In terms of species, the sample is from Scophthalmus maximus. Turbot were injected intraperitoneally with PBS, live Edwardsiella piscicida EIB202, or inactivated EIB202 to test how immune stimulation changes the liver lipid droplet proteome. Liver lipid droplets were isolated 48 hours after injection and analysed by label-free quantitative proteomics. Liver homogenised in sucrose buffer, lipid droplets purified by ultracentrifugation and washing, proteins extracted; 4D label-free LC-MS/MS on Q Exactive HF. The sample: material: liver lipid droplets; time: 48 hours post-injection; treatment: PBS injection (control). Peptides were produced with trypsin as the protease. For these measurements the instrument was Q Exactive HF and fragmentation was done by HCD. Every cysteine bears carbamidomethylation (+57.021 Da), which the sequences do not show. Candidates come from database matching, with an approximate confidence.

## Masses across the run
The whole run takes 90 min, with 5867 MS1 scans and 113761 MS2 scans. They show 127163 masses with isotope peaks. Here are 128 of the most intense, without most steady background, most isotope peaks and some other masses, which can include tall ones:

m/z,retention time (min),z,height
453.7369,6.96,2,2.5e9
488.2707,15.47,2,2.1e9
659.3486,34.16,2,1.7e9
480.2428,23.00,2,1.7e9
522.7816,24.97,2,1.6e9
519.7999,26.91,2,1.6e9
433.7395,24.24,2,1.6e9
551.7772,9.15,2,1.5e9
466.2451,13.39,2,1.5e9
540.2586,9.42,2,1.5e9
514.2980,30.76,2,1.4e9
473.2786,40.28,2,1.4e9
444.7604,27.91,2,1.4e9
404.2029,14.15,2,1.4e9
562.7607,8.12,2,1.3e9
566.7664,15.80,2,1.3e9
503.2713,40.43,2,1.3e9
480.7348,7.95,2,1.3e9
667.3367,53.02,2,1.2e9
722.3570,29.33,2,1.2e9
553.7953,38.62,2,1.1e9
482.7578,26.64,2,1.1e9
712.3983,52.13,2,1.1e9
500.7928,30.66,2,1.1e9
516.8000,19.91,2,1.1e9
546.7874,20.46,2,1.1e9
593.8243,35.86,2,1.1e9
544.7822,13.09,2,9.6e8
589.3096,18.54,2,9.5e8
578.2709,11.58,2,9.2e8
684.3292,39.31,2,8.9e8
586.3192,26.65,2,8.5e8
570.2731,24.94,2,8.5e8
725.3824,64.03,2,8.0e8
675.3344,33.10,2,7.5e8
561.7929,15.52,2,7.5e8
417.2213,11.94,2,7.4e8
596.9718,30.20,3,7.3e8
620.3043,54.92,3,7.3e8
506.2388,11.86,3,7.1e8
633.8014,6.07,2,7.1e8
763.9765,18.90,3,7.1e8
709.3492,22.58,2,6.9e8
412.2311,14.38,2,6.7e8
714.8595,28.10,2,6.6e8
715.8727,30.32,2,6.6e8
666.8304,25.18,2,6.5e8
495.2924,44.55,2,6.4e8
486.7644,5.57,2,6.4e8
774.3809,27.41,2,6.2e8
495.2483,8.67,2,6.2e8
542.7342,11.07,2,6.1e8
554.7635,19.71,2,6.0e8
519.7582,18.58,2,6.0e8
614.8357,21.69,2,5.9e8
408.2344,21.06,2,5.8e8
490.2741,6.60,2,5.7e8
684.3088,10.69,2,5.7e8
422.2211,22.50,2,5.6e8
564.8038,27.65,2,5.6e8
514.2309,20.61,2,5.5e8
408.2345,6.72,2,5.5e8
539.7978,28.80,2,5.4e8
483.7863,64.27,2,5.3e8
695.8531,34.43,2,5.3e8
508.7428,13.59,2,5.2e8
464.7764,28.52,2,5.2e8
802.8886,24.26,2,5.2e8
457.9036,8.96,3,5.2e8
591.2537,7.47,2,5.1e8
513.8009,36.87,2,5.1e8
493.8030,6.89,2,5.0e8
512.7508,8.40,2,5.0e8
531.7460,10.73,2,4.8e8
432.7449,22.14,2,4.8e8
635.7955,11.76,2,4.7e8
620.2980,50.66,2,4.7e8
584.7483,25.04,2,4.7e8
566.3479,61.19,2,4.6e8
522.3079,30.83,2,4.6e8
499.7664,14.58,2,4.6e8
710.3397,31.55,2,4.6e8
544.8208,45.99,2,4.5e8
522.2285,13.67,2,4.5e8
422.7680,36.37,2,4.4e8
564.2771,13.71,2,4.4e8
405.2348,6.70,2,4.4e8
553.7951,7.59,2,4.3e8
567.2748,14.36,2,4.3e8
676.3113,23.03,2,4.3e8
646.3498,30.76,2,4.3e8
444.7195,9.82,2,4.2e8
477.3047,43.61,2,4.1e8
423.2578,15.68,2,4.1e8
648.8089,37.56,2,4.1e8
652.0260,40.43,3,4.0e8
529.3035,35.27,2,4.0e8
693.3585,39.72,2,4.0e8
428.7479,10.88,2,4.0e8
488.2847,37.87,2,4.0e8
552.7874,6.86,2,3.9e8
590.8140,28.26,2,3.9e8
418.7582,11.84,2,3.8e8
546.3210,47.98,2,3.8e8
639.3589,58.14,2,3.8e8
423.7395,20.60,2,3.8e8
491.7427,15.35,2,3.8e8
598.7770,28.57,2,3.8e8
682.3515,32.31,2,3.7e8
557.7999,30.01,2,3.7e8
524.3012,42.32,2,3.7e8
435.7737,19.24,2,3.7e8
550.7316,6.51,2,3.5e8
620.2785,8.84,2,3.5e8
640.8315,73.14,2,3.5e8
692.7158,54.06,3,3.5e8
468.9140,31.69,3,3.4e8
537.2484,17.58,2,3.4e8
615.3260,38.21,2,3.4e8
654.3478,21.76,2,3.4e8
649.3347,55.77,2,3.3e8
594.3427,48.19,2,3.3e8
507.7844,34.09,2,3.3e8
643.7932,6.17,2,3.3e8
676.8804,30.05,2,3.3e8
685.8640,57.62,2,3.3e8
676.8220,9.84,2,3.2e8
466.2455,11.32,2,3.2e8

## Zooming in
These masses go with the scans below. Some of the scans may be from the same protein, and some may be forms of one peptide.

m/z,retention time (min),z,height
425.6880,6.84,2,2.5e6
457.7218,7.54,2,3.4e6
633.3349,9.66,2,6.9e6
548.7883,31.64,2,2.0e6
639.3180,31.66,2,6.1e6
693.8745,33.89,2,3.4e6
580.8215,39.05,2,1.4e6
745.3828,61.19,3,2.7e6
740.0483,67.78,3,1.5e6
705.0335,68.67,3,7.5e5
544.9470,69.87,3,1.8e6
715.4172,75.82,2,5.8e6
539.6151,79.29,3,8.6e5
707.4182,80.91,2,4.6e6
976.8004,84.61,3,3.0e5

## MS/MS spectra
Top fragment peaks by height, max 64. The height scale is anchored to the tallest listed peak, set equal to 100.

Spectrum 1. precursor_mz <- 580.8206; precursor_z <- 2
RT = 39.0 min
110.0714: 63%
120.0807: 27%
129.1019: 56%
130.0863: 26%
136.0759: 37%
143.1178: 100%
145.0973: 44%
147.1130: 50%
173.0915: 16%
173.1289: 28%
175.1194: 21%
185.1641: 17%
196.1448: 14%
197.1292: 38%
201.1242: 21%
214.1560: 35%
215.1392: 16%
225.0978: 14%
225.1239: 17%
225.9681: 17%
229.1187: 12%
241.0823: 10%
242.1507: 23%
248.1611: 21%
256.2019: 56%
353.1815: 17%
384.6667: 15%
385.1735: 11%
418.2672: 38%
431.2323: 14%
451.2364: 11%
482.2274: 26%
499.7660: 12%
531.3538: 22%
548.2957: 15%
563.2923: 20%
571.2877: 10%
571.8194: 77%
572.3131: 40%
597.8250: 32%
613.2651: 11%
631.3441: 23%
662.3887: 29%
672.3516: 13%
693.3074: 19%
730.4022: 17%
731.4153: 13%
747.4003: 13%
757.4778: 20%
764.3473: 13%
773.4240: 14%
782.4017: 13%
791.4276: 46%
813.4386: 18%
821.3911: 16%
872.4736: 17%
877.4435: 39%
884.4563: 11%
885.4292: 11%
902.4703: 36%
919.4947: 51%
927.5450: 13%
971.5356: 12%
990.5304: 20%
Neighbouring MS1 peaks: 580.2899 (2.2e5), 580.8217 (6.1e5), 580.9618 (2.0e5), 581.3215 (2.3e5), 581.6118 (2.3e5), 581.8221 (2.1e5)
Peak annotations: 147.1130 is y1 +K | 248.1611 is y2 +T | 418.2672 is y4 +GL | 531.3538 is y5 +L | 662.3887 is y6 +M | 791.4276 is y7 +E | 919.4947 is y8 +Q | 242.1507 is b2 +QL | 129.1019 is y1-18 | 130.0863 is y1-17 | 773.4240 is y7-18 | 902.4703 is y8-17 | 225.1239 is b2-17 | 353.1815 is b3-17 | 482.2274 is b4-17 | 613.2651 is b5-17 | 214.1560 is a2 | 571.8194 is prec-18(2+) | 572.3131 is prec-17(2+)
Best match: QLQEMLGLTK
Est. probability: 0.99
Competing matches: nothing close
Source protein: Protein transport protein SEC23 (sec23a, A0A8D3DZS4)

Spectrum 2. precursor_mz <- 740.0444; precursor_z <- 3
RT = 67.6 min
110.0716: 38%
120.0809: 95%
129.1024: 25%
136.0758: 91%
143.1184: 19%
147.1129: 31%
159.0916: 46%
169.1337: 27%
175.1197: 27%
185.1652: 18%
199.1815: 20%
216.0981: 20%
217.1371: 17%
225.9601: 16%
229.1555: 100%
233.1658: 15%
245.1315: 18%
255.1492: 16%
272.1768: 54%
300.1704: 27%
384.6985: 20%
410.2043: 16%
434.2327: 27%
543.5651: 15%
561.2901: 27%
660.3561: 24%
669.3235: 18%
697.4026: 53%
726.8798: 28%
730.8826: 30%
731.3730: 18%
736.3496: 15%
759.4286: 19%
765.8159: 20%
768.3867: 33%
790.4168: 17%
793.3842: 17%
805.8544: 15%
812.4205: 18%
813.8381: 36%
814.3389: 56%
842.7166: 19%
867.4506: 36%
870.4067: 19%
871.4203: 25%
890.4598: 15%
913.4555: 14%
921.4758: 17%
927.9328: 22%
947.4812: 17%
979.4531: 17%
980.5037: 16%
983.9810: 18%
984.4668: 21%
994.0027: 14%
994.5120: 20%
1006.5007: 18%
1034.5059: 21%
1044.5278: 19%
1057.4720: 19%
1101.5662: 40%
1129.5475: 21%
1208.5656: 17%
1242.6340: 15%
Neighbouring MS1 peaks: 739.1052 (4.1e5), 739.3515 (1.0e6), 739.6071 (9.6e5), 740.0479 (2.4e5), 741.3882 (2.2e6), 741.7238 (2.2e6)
Peak annotations: 147.1129 is y1 +K | 561.2901 is y5 | 660.3561 is y6 +V | 759.4286 is y7 +V | 890.4598 is y8 +M | 947.4812 is y9 +G | 1044.5278 is y10 +P | 1101.5662 is y11 +G | 245.1315 is b2 +IM | 129.1024 is y1-18 | 217.1371 is a2 | 120.0809 is Imm-F
Best match: IMTFIGGPATQGPGMVVGDELK
Est. probability: 0.90
Competing matches: nothing close
Source protein: Protein transport protein SEC23 (sec23a, A0A8D3DZS4)

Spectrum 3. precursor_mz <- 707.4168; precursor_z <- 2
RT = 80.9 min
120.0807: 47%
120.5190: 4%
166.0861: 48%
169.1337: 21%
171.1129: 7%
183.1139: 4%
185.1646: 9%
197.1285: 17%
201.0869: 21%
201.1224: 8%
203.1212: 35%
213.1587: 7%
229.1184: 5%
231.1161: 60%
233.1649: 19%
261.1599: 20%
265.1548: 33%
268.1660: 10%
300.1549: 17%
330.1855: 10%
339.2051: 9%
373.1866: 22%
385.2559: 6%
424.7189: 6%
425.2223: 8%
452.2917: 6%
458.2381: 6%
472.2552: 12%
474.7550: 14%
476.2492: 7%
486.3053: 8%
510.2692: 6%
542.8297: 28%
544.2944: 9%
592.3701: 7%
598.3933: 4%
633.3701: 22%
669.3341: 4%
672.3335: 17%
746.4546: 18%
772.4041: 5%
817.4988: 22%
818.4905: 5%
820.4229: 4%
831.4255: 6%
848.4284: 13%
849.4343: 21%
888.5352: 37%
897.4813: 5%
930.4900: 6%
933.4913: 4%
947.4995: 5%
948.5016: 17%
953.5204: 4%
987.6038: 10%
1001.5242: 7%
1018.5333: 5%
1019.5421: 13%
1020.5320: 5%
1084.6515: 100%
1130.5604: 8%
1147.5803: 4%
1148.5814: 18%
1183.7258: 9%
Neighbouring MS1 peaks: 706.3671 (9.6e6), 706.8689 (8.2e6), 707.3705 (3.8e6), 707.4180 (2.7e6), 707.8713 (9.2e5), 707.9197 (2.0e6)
Peak annotations: 385.2559 is y3 +PLR | 486.3053 is y4 +T | 633.3701 is y5 +F | 746.4546 is y6 +L | 817.4988 is y7 +A | 888.5352 is y8 +A | 987.6038 is y9 +V | 1084.6515 is y10 +P | 542.8297 is y10(2+) | 1183.7258 is y11 +V | 592.3701 is y11(2+) | 231.1161 is b2 +MV | 330.1855 is b3 +V | 203.1212 is a2 | 169.1337 is internal VP-28 | 171.1129 is internal VA | 197.1285 is internal VP | 233.1649 is internal LF-28 | 261.1599 is internal LF | 268.1660 is internal PVA | 339.2051 is internal PVAA | 452.2917 is internal PVAAL | 120.0807 is Imm-F
Best match: MVVPVAALFTPLR
Est. probability: 0.99
Competing matches: nothing close
Source protein: Protein transport protein SEC23 (sec23a, A0A8D3DZS4)

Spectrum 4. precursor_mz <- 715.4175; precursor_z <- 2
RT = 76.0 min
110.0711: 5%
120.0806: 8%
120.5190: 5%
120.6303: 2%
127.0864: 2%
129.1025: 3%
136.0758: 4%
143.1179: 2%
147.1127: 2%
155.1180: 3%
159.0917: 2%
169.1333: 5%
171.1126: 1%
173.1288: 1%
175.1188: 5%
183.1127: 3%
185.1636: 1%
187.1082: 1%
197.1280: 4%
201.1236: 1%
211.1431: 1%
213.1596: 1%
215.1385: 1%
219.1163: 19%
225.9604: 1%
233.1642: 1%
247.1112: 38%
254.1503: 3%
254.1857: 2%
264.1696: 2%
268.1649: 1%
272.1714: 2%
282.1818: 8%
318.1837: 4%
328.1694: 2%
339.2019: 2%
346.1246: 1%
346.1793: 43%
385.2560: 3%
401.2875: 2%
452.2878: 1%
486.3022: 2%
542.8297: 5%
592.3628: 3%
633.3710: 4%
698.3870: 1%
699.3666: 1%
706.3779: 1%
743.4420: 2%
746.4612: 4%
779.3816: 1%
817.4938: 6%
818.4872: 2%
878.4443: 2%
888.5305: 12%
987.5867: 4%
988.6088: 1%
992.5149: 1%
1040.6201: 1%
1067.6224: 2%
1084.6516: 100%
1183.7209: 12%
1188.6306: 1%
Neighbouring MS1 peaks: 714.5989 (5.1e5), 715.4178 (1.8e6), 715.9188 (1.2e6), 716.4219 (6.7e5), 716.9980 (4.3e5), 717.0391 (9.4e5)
Compared with scan 3, this peptide measures about 16.00 Da heavier. Recurring here: that scan's y5, y6, y7, y8, y10, y10(2+), y11 and y11(2+). Moved by the same mass: that scan's b2 to 247.1112, b3 to 346.1793.
Peak annotations: 175.1188 is y1 +R | 385.2560 is y3 +PL | 486.3022 is y4 +T | 633.3710 is y5 +F | 746.4612 is y6 +L | 817.4938 is y7 +A | 888.5305 is y8 +A | 1084.6516 is y10 +PV | 542.8297 is y10(2+) | 1183.7209 is y11 +V | 592.3628 is y11(2+) | 247.1112 is b2 +M[Oxidation]V | 346.1793 is b3 +V | 1067.6224 is y10-17 | 183.1127 is b2-64 | 282.1818 is b3-64 | 328.1694 is b3-18 | 219.1163 is a2 | 318.1837 is a3 | 143.1179 is internal VA-28 | 169.1333 is internal VP-28 | 171.1126 is internal VA | 197.1280 is internal VP | 211.1431 is internal PL | 268.1649 is internal PVA | 339.2019 is internal PVAA | 452.2878 is internal PVAAL | 120.0806 is Imm-F
Best match: M[Oxidation]VVPVAALFTPLR
Est. probability: 0.99
Competing matches: nothing close
Source protein: Protein transport protein SEC23 (sec23a, A0A8D3DZS4)

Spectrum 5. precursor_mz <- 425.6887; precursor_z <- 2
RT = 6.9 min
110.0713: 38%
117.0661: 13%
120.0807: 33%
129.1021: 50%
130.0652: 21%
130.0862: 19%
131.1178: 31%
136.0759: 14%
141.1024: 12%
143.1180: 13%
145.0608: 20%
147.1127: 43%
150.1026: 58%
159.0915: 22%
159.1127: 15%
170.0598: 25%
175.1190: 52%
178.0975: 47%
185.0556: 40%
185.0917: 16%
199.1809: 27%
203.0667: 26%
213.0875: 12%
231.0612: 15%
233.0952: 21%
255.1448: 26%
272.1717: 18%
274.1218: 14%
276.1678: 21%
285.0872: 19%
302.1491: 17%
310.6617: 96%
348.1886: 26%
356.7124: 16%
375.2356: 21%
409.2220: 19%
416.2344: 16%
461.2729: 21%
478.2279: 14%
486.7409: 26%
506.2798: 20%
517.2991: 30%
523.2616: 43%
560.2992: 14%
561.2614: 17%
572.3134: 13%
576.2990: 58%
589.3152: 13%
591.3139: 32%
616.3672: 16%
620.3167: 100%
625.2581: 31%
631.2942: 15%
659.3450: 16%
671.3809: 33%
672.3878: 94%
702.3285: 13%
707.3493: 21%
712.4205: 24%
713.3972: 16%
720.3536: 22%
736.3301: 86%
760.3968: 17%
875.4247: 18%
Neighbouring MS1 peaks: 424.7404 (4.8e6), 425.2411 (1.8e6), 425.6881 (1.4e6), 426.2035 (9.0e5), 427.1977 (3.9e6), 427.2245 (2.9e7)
Peak annotations: 175.1190 is y1 +R | 409.2220 is y3 +SF | 523.2616 is y4 +N | 620.3167 is y5 +P | 310.6617 is y5(2+) | 231.0612 is b2 +DD | 302.1491 is y5-17(2+) | 203.0667 is a2 | 120.0807 is Imm-F
Best match: DDPNSFR
Est. probability: 0.95
Competing matches: nothing close
Source protein: Protein transport protein SEC23 (sec23a, A0A8D3DZS4)
Likely also present: WDPDTSGDKPR (3+, m/z 425.20): 272.1717 is y2 | 572.3134 is y5 | 659.3450 is y6 | 760.3968 is y7 | 875.4247 is y8

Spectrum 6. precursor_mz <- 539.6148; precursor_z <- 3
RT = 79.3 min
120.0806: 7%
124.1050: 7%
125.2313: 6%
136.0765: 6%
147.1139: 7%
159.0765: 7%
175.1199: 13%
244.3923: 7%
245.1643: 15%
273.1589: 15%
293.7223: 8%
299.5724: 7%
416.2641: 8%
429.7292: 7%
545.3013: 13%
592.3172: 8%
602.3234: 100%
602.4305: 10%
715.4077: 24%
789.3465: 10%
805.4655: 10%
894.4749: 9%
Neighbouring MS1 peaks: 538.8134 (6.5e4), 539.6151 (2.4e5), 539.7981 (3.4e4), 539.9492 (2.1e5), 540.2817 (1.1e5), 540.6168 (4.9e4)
Peak annotations: 175.1199 is y1 +R | 416.2641 is y3 +LQ | 545.3013 is y4 +E | 273.1589 is y4(2+) | 602.3234 is y5 +G | 715.4077 is y6 +L | 789.3465 is b7
Best match: VDMNLTDLLGELQR
Est. probability: 0.90
Competing matches: nothing close
Source protein: Protein transport protein SEC23 (sec23a, A0A8D3DZS4)

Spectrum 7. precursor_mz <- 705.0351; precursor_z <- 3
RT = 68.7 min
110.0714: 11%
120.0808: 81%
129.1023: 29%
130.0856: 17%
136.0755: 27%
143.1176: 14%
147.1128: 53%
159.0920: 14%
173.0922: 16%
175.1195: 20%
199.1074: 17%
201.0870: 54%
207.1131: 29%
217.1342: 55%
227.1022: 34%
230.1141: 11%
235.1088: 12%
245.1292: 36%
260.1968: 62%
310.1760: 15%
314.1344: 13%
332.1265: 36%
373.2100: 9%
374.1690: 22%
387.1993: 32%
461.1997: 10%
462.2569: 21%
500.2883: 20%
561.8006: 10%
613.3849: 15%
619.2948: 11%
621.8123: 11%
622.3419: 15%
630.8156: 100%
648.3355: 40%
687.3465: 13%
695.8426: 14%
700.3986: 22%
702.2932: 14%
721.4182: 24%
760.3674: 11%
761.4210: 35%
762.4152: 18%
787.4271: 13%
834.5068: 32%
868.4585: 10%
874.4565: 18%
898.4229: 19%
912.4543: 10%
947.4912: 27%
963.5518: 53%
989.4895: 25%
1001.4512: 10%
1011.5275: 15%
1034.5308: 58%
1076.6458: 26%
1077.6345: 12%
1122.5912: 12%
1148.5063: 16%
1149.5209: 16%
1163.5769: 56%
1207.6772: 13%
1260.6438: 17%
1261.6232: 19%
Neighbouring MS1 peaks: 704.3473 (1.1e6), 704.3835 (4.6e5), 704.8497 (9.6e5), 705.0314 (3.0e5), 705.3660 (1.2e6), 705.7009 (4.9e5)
Peak annotations: 175.1195 is y1 +R | 387.1993 is y3 +PD | 500.2883 is y4 +L | 700.3986 is y6 +SI | 787.4271 is y7 +S | 874.4565 is y8 +S | 989.4895 is y9 +D | 235.1088 is b2 +SF | 898.4229 is b9 | 1011.5275 is b10 +L | 762.4152 is y14-17(2+) | 207.1131 is a2 | 120.0808 is Imm-F
Best match: SFSGPPEPVLLDSSSILPDR
Est. probability: 0.99
Competing matches: nothing close
Source protein: Protein transport protein SEC23 (sec23a, A0A8D3DZS4)

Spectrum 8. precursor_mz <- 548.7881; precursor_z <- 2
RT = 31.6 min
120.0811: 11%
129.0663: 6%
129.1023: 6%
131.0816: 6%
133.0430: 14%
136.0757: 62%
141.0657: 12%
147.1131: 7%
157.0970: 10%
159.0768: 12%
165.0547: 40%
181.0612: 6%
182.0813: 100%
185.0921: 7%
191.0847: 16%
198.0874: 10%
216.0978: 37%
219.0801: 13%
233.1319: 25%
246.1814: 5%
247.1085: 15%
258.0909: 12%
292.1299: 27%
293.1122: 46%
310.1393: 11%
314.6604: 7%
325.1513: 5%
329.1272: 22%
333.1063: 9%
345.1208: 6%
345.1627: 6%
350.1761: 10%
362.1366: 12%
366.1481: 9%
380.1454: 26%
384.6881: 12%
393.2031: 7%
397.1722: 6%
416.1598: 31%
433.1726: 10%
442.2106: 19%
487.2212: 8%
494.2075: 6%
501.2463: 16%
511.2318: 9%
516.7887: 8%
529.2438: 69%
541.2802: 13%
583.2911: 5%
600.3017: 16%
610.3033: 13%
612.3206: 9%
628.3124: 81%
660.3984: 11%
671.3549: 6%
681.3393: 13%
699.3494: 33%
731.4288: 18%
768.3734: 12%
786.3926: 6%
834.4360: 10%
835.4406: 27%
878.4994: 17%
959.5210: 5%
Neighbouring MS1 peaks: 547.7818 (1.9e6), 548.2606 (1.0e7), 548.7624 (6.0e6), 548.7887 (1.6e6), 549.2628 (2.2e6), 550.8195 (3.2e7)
Peak annotations: 147.1131 is y1 +K | 246.1814 is y2 +V | 660.3984 is y6 | 731.4288 is y7 +A | 878.4994 is y8 +F | 219.0801 is b2 +M[Oxidation]A | 366.1481 is b3 +F | 129.1023 is y1-18 | 191.0847 is a2 | 516.7887 is prec-64(2+) | 120.0811 is Imm-F
Best match: M[Oxidation]AFAATLEVK
Est. probability: 0.90
Competing matches: nothing close
Source protein: Protein transport protein SEC23 (sec23a, A0A8D3DZS4)

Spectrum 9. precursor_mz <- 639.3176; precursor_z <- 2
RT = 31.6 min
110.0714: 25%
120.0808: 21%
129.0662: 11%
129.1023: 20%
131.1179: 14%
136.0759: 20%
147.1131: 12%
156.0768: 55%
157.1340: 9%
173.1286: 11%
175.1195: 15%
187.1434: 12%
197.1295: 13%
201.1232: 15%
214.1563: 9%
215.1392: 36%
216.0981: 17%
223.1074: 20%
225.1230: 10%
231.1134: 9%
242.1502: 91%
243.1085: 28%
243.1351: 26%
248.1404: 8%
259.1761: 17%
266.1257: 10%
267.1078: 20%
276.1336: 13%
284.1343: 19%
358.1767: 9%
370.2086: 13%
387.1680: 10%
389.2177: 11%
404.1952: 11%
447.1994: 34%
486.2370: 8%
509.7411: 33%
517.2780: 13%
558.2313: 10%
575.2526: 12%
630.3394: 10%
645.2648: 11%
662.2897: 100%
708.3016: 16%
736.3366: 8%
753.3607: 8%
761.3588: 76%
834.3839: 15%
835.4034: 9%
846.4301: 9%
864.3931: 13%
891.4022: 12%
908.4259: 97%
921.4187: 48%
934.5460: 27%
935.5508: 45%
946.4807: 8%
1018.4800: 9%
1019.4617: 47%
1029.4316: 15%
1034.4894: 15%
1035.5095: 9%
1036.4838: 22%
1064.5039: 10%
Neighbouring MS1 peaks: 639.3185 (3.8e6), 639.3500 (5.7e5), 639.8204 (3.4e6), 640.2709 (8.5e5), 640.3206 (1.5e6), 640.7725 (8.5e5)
Peak annotations: 156.0768 is y1 +H | 284.1343 is y2 +Q | 447.1994 is y3 +Y | 575.2526 is y4 +Q | 662.2897 is y5 +S | 761.3588 is y6 +V | 908.4259 is y7 +F | 1036.4838 is y8 +Q | 129.0662 is b2 +GA | 242.1502 is b3 +I | 370.2086 is b4 +Q | 517.2780 is b5 +F | 266.1257 is y2-18 | 267.1078 is y2-17 | 558.2313 is y4-17 | 645.2648 is y5-17 | 891.4022 is y7-17 | 1018.4800 is y8-18 | 1019.4617 is y8-17 | 509.7411 is y8-18(2+) | 214.1563 is a3 | 216.0981 is internal SQ | 248.1404 is internal QF-28 | 276.1336 is internal QF | 389.2177 is internal IQF | 110.0714 is Imm-H | 120.0808 is Imm-F | 136.0759 is Imm-Y
Best match: GAIQFVSQYQH
Est. probability: 0.99
Competing matches: nothing close
Source protein: Protein transport protein SEC23 (sec23a, A0A8D3DZS4)

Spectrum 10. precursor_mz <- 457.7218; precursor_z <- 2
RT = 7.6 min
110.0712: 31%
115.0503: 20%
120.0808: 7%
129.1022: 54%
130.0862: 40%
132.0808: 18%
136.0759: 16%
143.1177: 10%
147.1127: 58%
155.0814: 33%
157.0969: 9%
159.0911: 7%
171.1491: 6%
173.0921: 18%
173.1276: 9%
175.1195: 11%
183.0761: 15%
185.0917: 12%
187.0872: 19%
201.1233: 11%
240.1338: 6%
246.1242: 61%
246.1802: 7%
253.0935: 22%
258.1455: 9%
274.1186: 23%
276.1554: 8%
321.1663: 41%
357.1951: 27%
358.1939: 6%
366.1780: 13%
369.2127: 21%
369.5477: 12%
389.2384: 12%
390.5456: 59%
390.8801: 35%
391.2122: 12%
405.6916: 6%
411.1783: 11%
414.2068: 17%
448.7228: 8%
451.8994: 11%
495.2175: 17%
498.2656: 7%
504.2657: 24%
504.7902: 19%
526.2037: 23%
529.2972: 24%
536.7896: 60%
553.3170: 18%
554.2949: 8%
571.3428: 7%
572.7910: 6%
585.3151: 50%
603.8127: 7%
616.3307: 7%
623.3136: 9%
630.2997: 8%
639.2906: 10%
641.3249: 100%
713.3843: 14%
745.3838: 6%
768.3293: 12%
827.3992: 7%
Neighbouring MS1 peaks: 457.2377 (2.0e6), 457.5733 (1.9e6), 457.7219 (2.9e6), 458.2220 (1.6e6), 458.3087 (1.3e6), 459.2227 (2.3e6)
Peak annotations: 147.1127 is y1 +K | 276.1554 is y2 +E | 389.2384 is y3 +I | 504.2657 is y4 +D | 641.3249 is y5 +H | 321.1663 is y5(2+) | 827.3992 is y6 +W | 414.2068 is y6(2+) | 274.1186 is b2 +SW | 411.1783 is b3 +H | 526.2037 is b4 +D | 639.2906 is b5 +I | 768.3293 is b6 +E | 129.1022 is y1-18 | 130.0862 is y1-17 | 258.1455 is y2-18 | 623.3136 is y5-18 | 405.6916 is y6-17(2+) | 246.1242 is a2 | 253.0935 is internal HD | 366.1780 is internal HDI | 495.2175 is internal HDIE | 110.0712 is Imm-H | 159.0911 is Imm-W
Best match: SWHDIEK
Est. probability: 0.99
Competing matches: nothing close
Source protein: Protein transport protein SEC23 (sec23a, A0A8D3DZS4)

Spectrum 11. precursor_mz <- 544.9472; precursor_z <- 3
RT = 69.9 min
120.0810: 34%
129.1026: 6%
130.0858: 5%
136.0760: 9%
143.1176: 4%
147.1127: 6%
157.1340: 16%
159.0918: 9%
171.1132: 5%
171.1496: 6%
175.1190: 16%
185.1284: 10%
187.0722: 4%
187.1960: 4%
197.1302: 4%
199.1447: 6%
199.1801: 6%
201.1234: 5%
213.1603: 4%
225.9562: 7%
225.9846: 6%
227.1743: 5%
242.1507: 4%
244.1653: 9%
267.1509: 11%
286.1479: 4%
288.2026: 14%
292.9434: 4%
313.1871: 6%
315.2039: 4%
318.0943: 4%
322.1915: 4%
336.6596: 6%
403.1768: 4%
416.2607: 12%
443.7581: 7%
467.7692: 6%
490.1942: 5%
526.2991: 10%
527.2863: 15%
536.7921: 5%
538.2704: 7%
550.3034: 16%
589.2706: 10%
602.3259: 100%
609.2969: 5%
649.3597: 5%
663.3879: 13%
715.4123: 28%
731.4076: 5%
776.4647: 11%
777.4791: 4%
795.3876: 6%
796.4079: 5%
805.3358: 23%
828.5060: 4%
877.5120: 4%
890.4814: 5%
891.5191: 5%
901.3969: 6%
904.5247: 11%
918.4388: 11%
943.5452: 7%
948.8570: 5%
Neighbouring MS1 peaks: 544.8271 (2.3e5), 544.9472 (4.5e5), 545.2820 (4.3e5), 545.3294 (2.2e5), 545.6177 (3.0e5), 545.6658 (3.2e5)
Against scan 6, this peptide measures about 16.00 Da heavier. Recurring here: that scan's y1, y3, y5 and y6. Shifted by that mass: scan 6's b7 to 805.3358.
Peak annotations: 175.1190 is y1 +R | 416.2607 is y3 +LQ | 602.3259 is y5 +GE | 715.4123 is y6 +L | 828.5060 is y7 +L | 589.2706 is b5 | 805.3358 is b7 +TD | 918.4388 is b8 +L | 286.1479 is y2-17 | 527.2863 is y4-18 | 901.3969 is b8-17 | 490.1942 is internal DM[Oxidation]NL
Best match: VDM[Oxidation]NLTDLLGELQR
Est. probability: 0.90
Competing matches: nothing close
Source protein: Protein transport protein SEC23 (sec23a, A0A8D3DZS4)

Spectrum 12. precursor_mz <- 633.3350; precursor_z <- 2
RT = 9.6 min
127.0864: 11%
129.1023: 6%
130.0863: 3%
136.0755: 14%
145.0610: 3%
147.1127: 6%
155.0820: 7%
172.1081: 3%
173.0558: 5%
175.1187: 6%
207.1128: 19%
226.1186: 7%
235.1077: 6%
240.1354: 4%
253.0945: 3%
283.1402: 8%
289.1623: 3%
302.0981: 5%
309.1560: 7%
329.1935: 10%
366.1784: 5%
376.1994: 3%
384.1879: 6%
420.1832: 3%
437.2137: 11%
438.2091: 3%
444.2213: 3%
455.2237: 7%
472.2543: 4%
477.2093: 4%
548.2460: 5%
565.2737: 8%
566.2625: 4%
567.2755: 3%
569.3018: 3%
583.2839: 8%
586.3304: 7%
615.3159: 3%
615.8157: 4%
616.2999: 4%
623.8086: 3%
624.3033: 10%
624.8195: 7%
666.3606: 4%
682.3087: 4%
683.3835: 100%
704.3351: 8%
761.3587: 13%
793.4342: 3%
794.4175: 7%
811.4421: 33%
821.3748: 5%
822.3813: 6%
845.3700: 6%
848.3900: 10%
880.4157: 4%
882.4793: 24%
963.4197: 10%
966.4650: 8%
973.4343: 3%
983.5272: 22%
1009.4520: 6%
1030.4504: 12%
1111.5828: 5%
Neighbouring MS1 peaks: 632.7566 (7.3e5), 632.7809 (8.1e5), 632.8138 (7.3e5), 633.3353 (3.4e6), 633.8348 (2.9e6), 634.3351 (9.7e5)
Peak annotations: 175.1187 is y1 +R | 289.1623 is y2 +N | 586.3304 is y5 +PLS | 683.3835 is y6 +P | 811.4421 is y7 +Q | 882.4793 is y8 +A | 983.5272 is y9 +T | 1111.5828 is y10 +Q | 155.0820 is b2 +GP | 283.1402 is b3 +Q | 384.1879 is b4 +T | 455.2237 is b5 +A | 583.2839 is b6 +Q | 472.2543 is y4-17 | 569.3018 is y5-17 | 666.3606 is y6-17 | 793.4342 is y7-18 | 794.4175 is y7-17 | 366.1784 is b4-18 | 437.2137 is b5-18 | 565.2737 is b6-18 | 566.2625 is b6-17 | 127.0864 is a2 | 624.8195 is prec-17(2+) | 226.1186 is internal PQ
Best match: GPQTAQPPLSNR
Est. probability: 0.99
Competing matches: nothing close
Source protein: Protein transport protein SEC23 (sec23a, A0A8D3DZS4)
Likely also present: DGEDSGPYDGPR (2+, m/z 632.76): 173.0558 is b2 | 302.0981 is b3 | 329.1935 is y3 | 444.2213 is y4 | 704.3351 is y6 | 761.3587 is y7 | 848.3900 is y8 | 963.4197 is y9

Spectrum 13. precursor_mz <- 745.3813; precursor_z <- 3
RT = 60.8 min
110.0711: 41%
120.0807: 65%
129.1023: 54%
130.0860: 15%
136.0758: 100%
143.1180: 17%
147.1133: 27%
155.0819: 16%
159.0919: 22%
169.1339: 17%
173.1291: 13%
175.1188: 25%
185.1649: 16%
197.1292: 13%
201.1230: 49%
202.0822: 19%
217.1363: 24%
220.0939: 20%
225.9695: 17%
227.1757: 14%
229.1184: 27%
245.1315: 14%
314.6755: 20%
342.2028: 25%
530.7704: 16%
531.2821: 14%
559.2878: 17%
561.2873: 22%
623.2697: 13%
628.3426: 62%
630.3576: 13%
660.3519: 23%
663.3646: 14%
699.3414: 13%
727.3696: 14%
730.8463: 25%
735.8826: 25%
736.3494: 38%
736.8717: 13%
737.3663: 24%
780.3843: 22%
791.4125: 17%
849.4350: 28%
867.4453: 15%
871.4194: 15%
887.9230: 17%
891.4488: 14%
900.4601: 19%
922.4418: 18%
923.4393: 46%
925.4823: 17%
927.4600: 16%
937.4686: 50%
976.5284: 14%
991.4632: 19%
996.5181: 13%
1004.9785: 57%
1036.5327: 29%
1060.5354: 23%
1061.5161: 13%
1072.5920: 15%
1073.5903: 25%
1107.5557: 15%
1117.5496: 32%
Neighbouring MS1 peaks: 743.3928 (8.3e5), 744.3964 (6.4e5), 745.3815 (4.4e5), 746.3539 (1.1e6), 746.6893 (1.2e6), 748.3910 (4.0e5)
Against scan 2, the neutral mass is about 16.01 Da heavier. Recurring here: that scan's b2, y1, y5 and y6. Moved by the same mass: that scan's y10 to 1060.5354.
Peak annotations: 147.1133 is y1 +K | 561.2873 is y5 | 660.3519 is y6 +V | 1060.5354 is y10 | 530.7704 is y10(2+) | 559.2878 is y11(2+) +G | 245.1315 is b2 +IM | 663.3646 is b6 | 1117.5496 is b11 | 129.1023 is y1-18 | 130.0860 is y1-17 | 217.1363 is a2 | 120.0807 is Imm-F
Best match: IMTFIGGPATQGPGM[Oxidation]VVGDELK
Est. probability: 0.90
Competing matches: nothing close
Source protein: Protein transport protein SEC23 (sec23a, A0A8D3DZS4)

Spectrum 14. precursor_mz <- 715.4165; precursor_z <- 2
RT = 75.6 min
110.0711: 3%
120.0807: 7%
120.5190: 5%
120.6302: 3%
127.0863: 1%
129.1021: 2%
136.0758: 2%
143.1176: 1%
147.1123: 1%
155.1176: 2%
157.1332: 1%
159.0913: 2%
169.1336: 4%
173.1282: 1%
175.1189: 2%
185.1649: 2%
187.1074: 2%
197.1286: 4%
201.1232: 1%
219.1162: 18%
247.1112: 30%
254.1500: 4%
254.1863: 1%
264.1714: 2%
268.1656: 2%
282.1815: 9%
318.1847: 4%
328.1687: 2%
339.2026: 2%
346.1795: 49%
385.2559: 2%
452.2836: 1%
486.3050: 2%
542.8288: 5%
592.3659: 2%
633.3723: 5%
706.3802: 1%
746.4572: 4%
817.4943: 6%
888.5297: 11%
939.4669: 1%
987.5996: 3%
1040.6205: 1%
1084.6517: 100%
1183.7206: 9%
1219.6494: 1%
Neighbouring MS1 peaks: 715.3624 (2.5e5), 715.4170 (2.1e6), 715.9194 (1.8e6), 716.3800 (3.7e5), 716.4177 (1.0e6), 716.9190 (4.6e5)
Same precursor as scan 4 and at about the same time. Recurring here: scan 4's y5, y6, y7, y8, y10, y10(2+), y11 and y11(2+).
Peak annotations: 175.1189 is y1 +R | 385.2559 is y3 +PL | 486.3050 is y4 +T | 633.3723 is y5 +F | 746.4572 is y6 +L | 817.4943 is y7 +A | 888.5297 is y8 +A | 987.5996 is y9 +V | 1084.6517 is y10 +P | 542.8288 is y10(2+) | 1183.7206 is y11 +V | 592.3659 is y11(2+) | 247.1112 is b2 +M[Oxidation]V | 346.1795 is b3 +V | 282.1815 is b3-64 | 328.1687 is b3-18 | 219.1162 is a2 | 318.1847 is a3 | 169.1336 is internal VP-28 | 197.1286 is internal VP | 268.1656 is internal PVA | 339.2026 is internal PVAA | 452.2836 is internal PVAAL | 120.0807 is Imm-F
Best match: M[Oxidation]VVPVAALFTPLR
Est. probability: 0.99
Competing matches: nothing close
Source protein: Protein transport protein SEC23 (sec23a, A0A8D3DZS4)

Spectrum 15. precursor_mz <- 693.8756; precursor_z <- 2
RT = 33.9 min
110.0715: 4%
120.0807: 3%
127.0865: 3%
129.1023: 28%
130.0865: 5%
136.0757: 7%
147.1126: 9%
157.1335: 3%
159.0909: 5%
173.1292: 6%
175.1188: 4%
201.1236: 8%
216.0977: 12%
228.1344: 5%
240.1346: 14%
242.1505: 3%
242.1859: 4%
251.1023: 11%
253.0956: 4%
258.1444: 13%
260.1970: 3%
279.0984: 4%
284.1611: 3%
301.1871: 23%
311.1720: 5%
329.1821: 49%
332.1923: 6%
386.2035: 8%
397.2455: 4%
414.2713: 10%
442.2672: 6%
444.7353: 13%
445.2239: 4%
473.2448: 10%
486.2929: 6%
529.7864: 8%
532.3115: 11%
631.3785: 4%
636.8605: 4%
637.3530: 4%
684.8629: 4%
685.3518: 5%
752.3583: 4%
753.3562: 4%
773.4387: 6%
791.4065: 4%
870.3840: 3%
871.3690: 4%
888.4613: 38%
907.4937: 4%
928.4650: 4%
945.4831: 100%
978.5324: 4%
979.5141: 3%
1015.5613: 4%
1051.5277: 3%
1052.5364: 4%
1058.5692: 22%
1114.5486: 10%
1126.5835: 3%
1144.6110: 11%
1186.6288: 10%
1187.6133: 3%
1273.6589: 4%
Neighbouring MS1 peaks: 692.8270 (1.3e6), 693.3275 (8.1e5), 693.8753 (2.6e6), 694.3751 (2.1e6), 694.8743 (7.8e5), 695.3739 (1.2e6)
Peak annotations: 147.1126 is y1 +K | 332.1923 is y3 +NA | 532.3115 is y5 +SL | 631.3785 is y6 +V | 791.4065 is y7 +C | 888.4613 is y8 +P | 444.7353 is y8(2+) | 945.4831 is y9 +G | 473.2448 is y9(2+) | 1058.5692 is y10 +I | 529.7864 is y10(2+) | 1186.6288 is y12 +GA | 1273.6589 is y13 +S | 201.1236 is b2 +LS | 258.1444 is b3 +G | 329.1821 is b4 +A | 442.2672 is b5 +I | 129.1023 is y1-18 | 130.0865 is y1-17 | 928.4650 is y9-17 | 240.1346 is b3-18 | 311.1720 is b4-18 | 173.1292 is a2 | 301.1871 is a4 | 414.2713 is a5 | 684.8629 is prec-18(2+) | 216.0977 is internal SGA | 228.1344 is internal LN | 242.1505 is internal GAI | 386.2035 is internal SLNA
Best match: LSGAIGPCVSLNAK
Est. probability: 0.99
Competing matches: nothing close
Source protein: Protein transport protein SEC23 (sec23a, A0A8D3DZS4)

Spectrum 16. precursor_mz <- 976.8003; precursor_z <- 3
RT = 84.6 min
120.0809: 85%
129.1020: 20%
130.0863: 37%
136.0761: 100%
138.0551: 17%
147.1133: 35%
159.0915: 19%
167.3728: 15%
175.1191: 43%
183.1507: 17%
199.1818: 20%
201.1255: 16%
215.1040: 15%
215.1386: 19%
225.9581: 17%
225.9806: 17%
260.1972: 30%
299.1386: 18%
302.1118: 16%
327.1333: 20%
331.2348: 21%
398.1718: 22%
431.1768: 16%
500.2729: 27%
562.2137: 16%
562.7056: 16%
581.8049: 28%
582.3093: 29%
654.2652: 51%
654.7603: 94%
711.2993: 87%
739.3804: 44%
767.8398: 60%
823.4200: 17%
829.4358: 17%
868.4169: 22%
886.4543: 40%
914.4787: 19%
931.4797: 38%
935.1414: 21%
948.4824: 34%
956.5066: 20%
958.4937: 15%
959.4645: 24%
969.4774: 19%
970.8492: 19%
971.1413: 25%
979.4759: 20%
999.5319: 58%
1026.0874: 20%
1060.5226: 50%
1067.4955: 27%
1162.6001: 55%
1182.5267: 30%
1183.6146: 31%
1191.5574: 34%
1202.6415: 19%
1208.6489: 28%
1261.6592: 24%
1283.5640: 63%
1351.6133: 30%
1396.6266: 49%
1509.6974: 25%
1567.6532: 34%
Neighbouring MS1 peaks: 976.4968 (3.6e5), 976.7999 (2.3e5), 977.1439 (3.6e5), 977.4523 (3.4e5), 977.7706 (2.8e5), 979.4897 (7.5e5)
Peak annotations: 147.1133 is y1 +K | 260.1972 is y2 +L | 331.2348 is y3 +A | 931.4797 is y8 | 1060.5226 is y9 +E | 1191.5574 is y10 +M | 1351.6133 is y11 +C | 1567.6532 is y13 +DT | 739.3804 is b7 | 886.4543 is b8 +F | 999.5319 is b9 +L | 1162.6001 is b10 +Y | 1261.6592 is b11 +V | 129.1020 is y1-18 | 130.0863 is y1-17 | 120.0809 is Imm-F | 136.0761 is Imm-Y
Best match: GPQM[Oxidation]PLVFLYVVDTCMEDEDLQALK with an M+1 precursor
Est. probability: 0.80
Competing matches: GP[Oxidation]QMPLVFLYVVDTCMEDEDLQALK with an M+1 precursor (0.15)
These differ only in where the modification sits.
Source protein: Protein transport protein SEC23 (sec23a, A0A8D3DZS4)

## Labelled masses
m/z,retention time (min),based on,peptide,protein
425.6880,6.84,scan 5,DDPNSFR,sec23a
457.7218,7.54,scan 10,SWHDIEK,sec23a
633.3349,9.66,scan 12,GPQTAQPPLSNR,sec23a
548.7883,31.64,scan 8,M[Oxidation]AFAATLEVK,sec23a
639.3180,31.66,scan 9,GAIQFVSQYQH,sec23a
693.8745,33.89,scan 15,LSGAIGPCVSLNAK,sec23a
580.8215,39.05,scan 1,QLQEMLGLTK,sec23a
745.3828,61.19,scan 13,IMTFIGGPATQGPGM[Oxidation]VVGDELK,sec23a
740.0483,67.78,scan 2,IMTFIGGPATQGPGMVVGDELK,sec23a
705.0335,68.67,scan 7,SFSGPPEPVLLDSSSILPDR,sec23a
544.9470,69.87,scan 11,VDM[Oxidation]NLTDLLGELQR,sec23a
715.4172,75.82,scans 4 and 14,M[Oxidation]VVPVAALFTPLR,sec23a
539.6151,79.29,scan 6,VDMNLTDLLGELQR,sec23a
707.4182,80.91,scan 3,MVVPVAALFTPLR,sec23a
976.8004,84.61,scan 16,GPQM[Oxidation]PLVFLYVVDTCMEDEDLQALK with an M+1 precursor (site uncertain),sec23a

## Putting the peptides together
- Scans 1, 2, 3, 4, 5, 6, 7, 8, 9, 10, 11, 12, 13, 14, 15 and 16: 12 peptides of Protein transport protein SEC23 (sec23a, A0A8D3DZS4). These scans cover residues 34-46, 124-148, 199-208, 216-227, 235-248, 285-306, 311-317, 399-408, 415-428, 476-486, 562-568 and 626-645 of its 764 residues.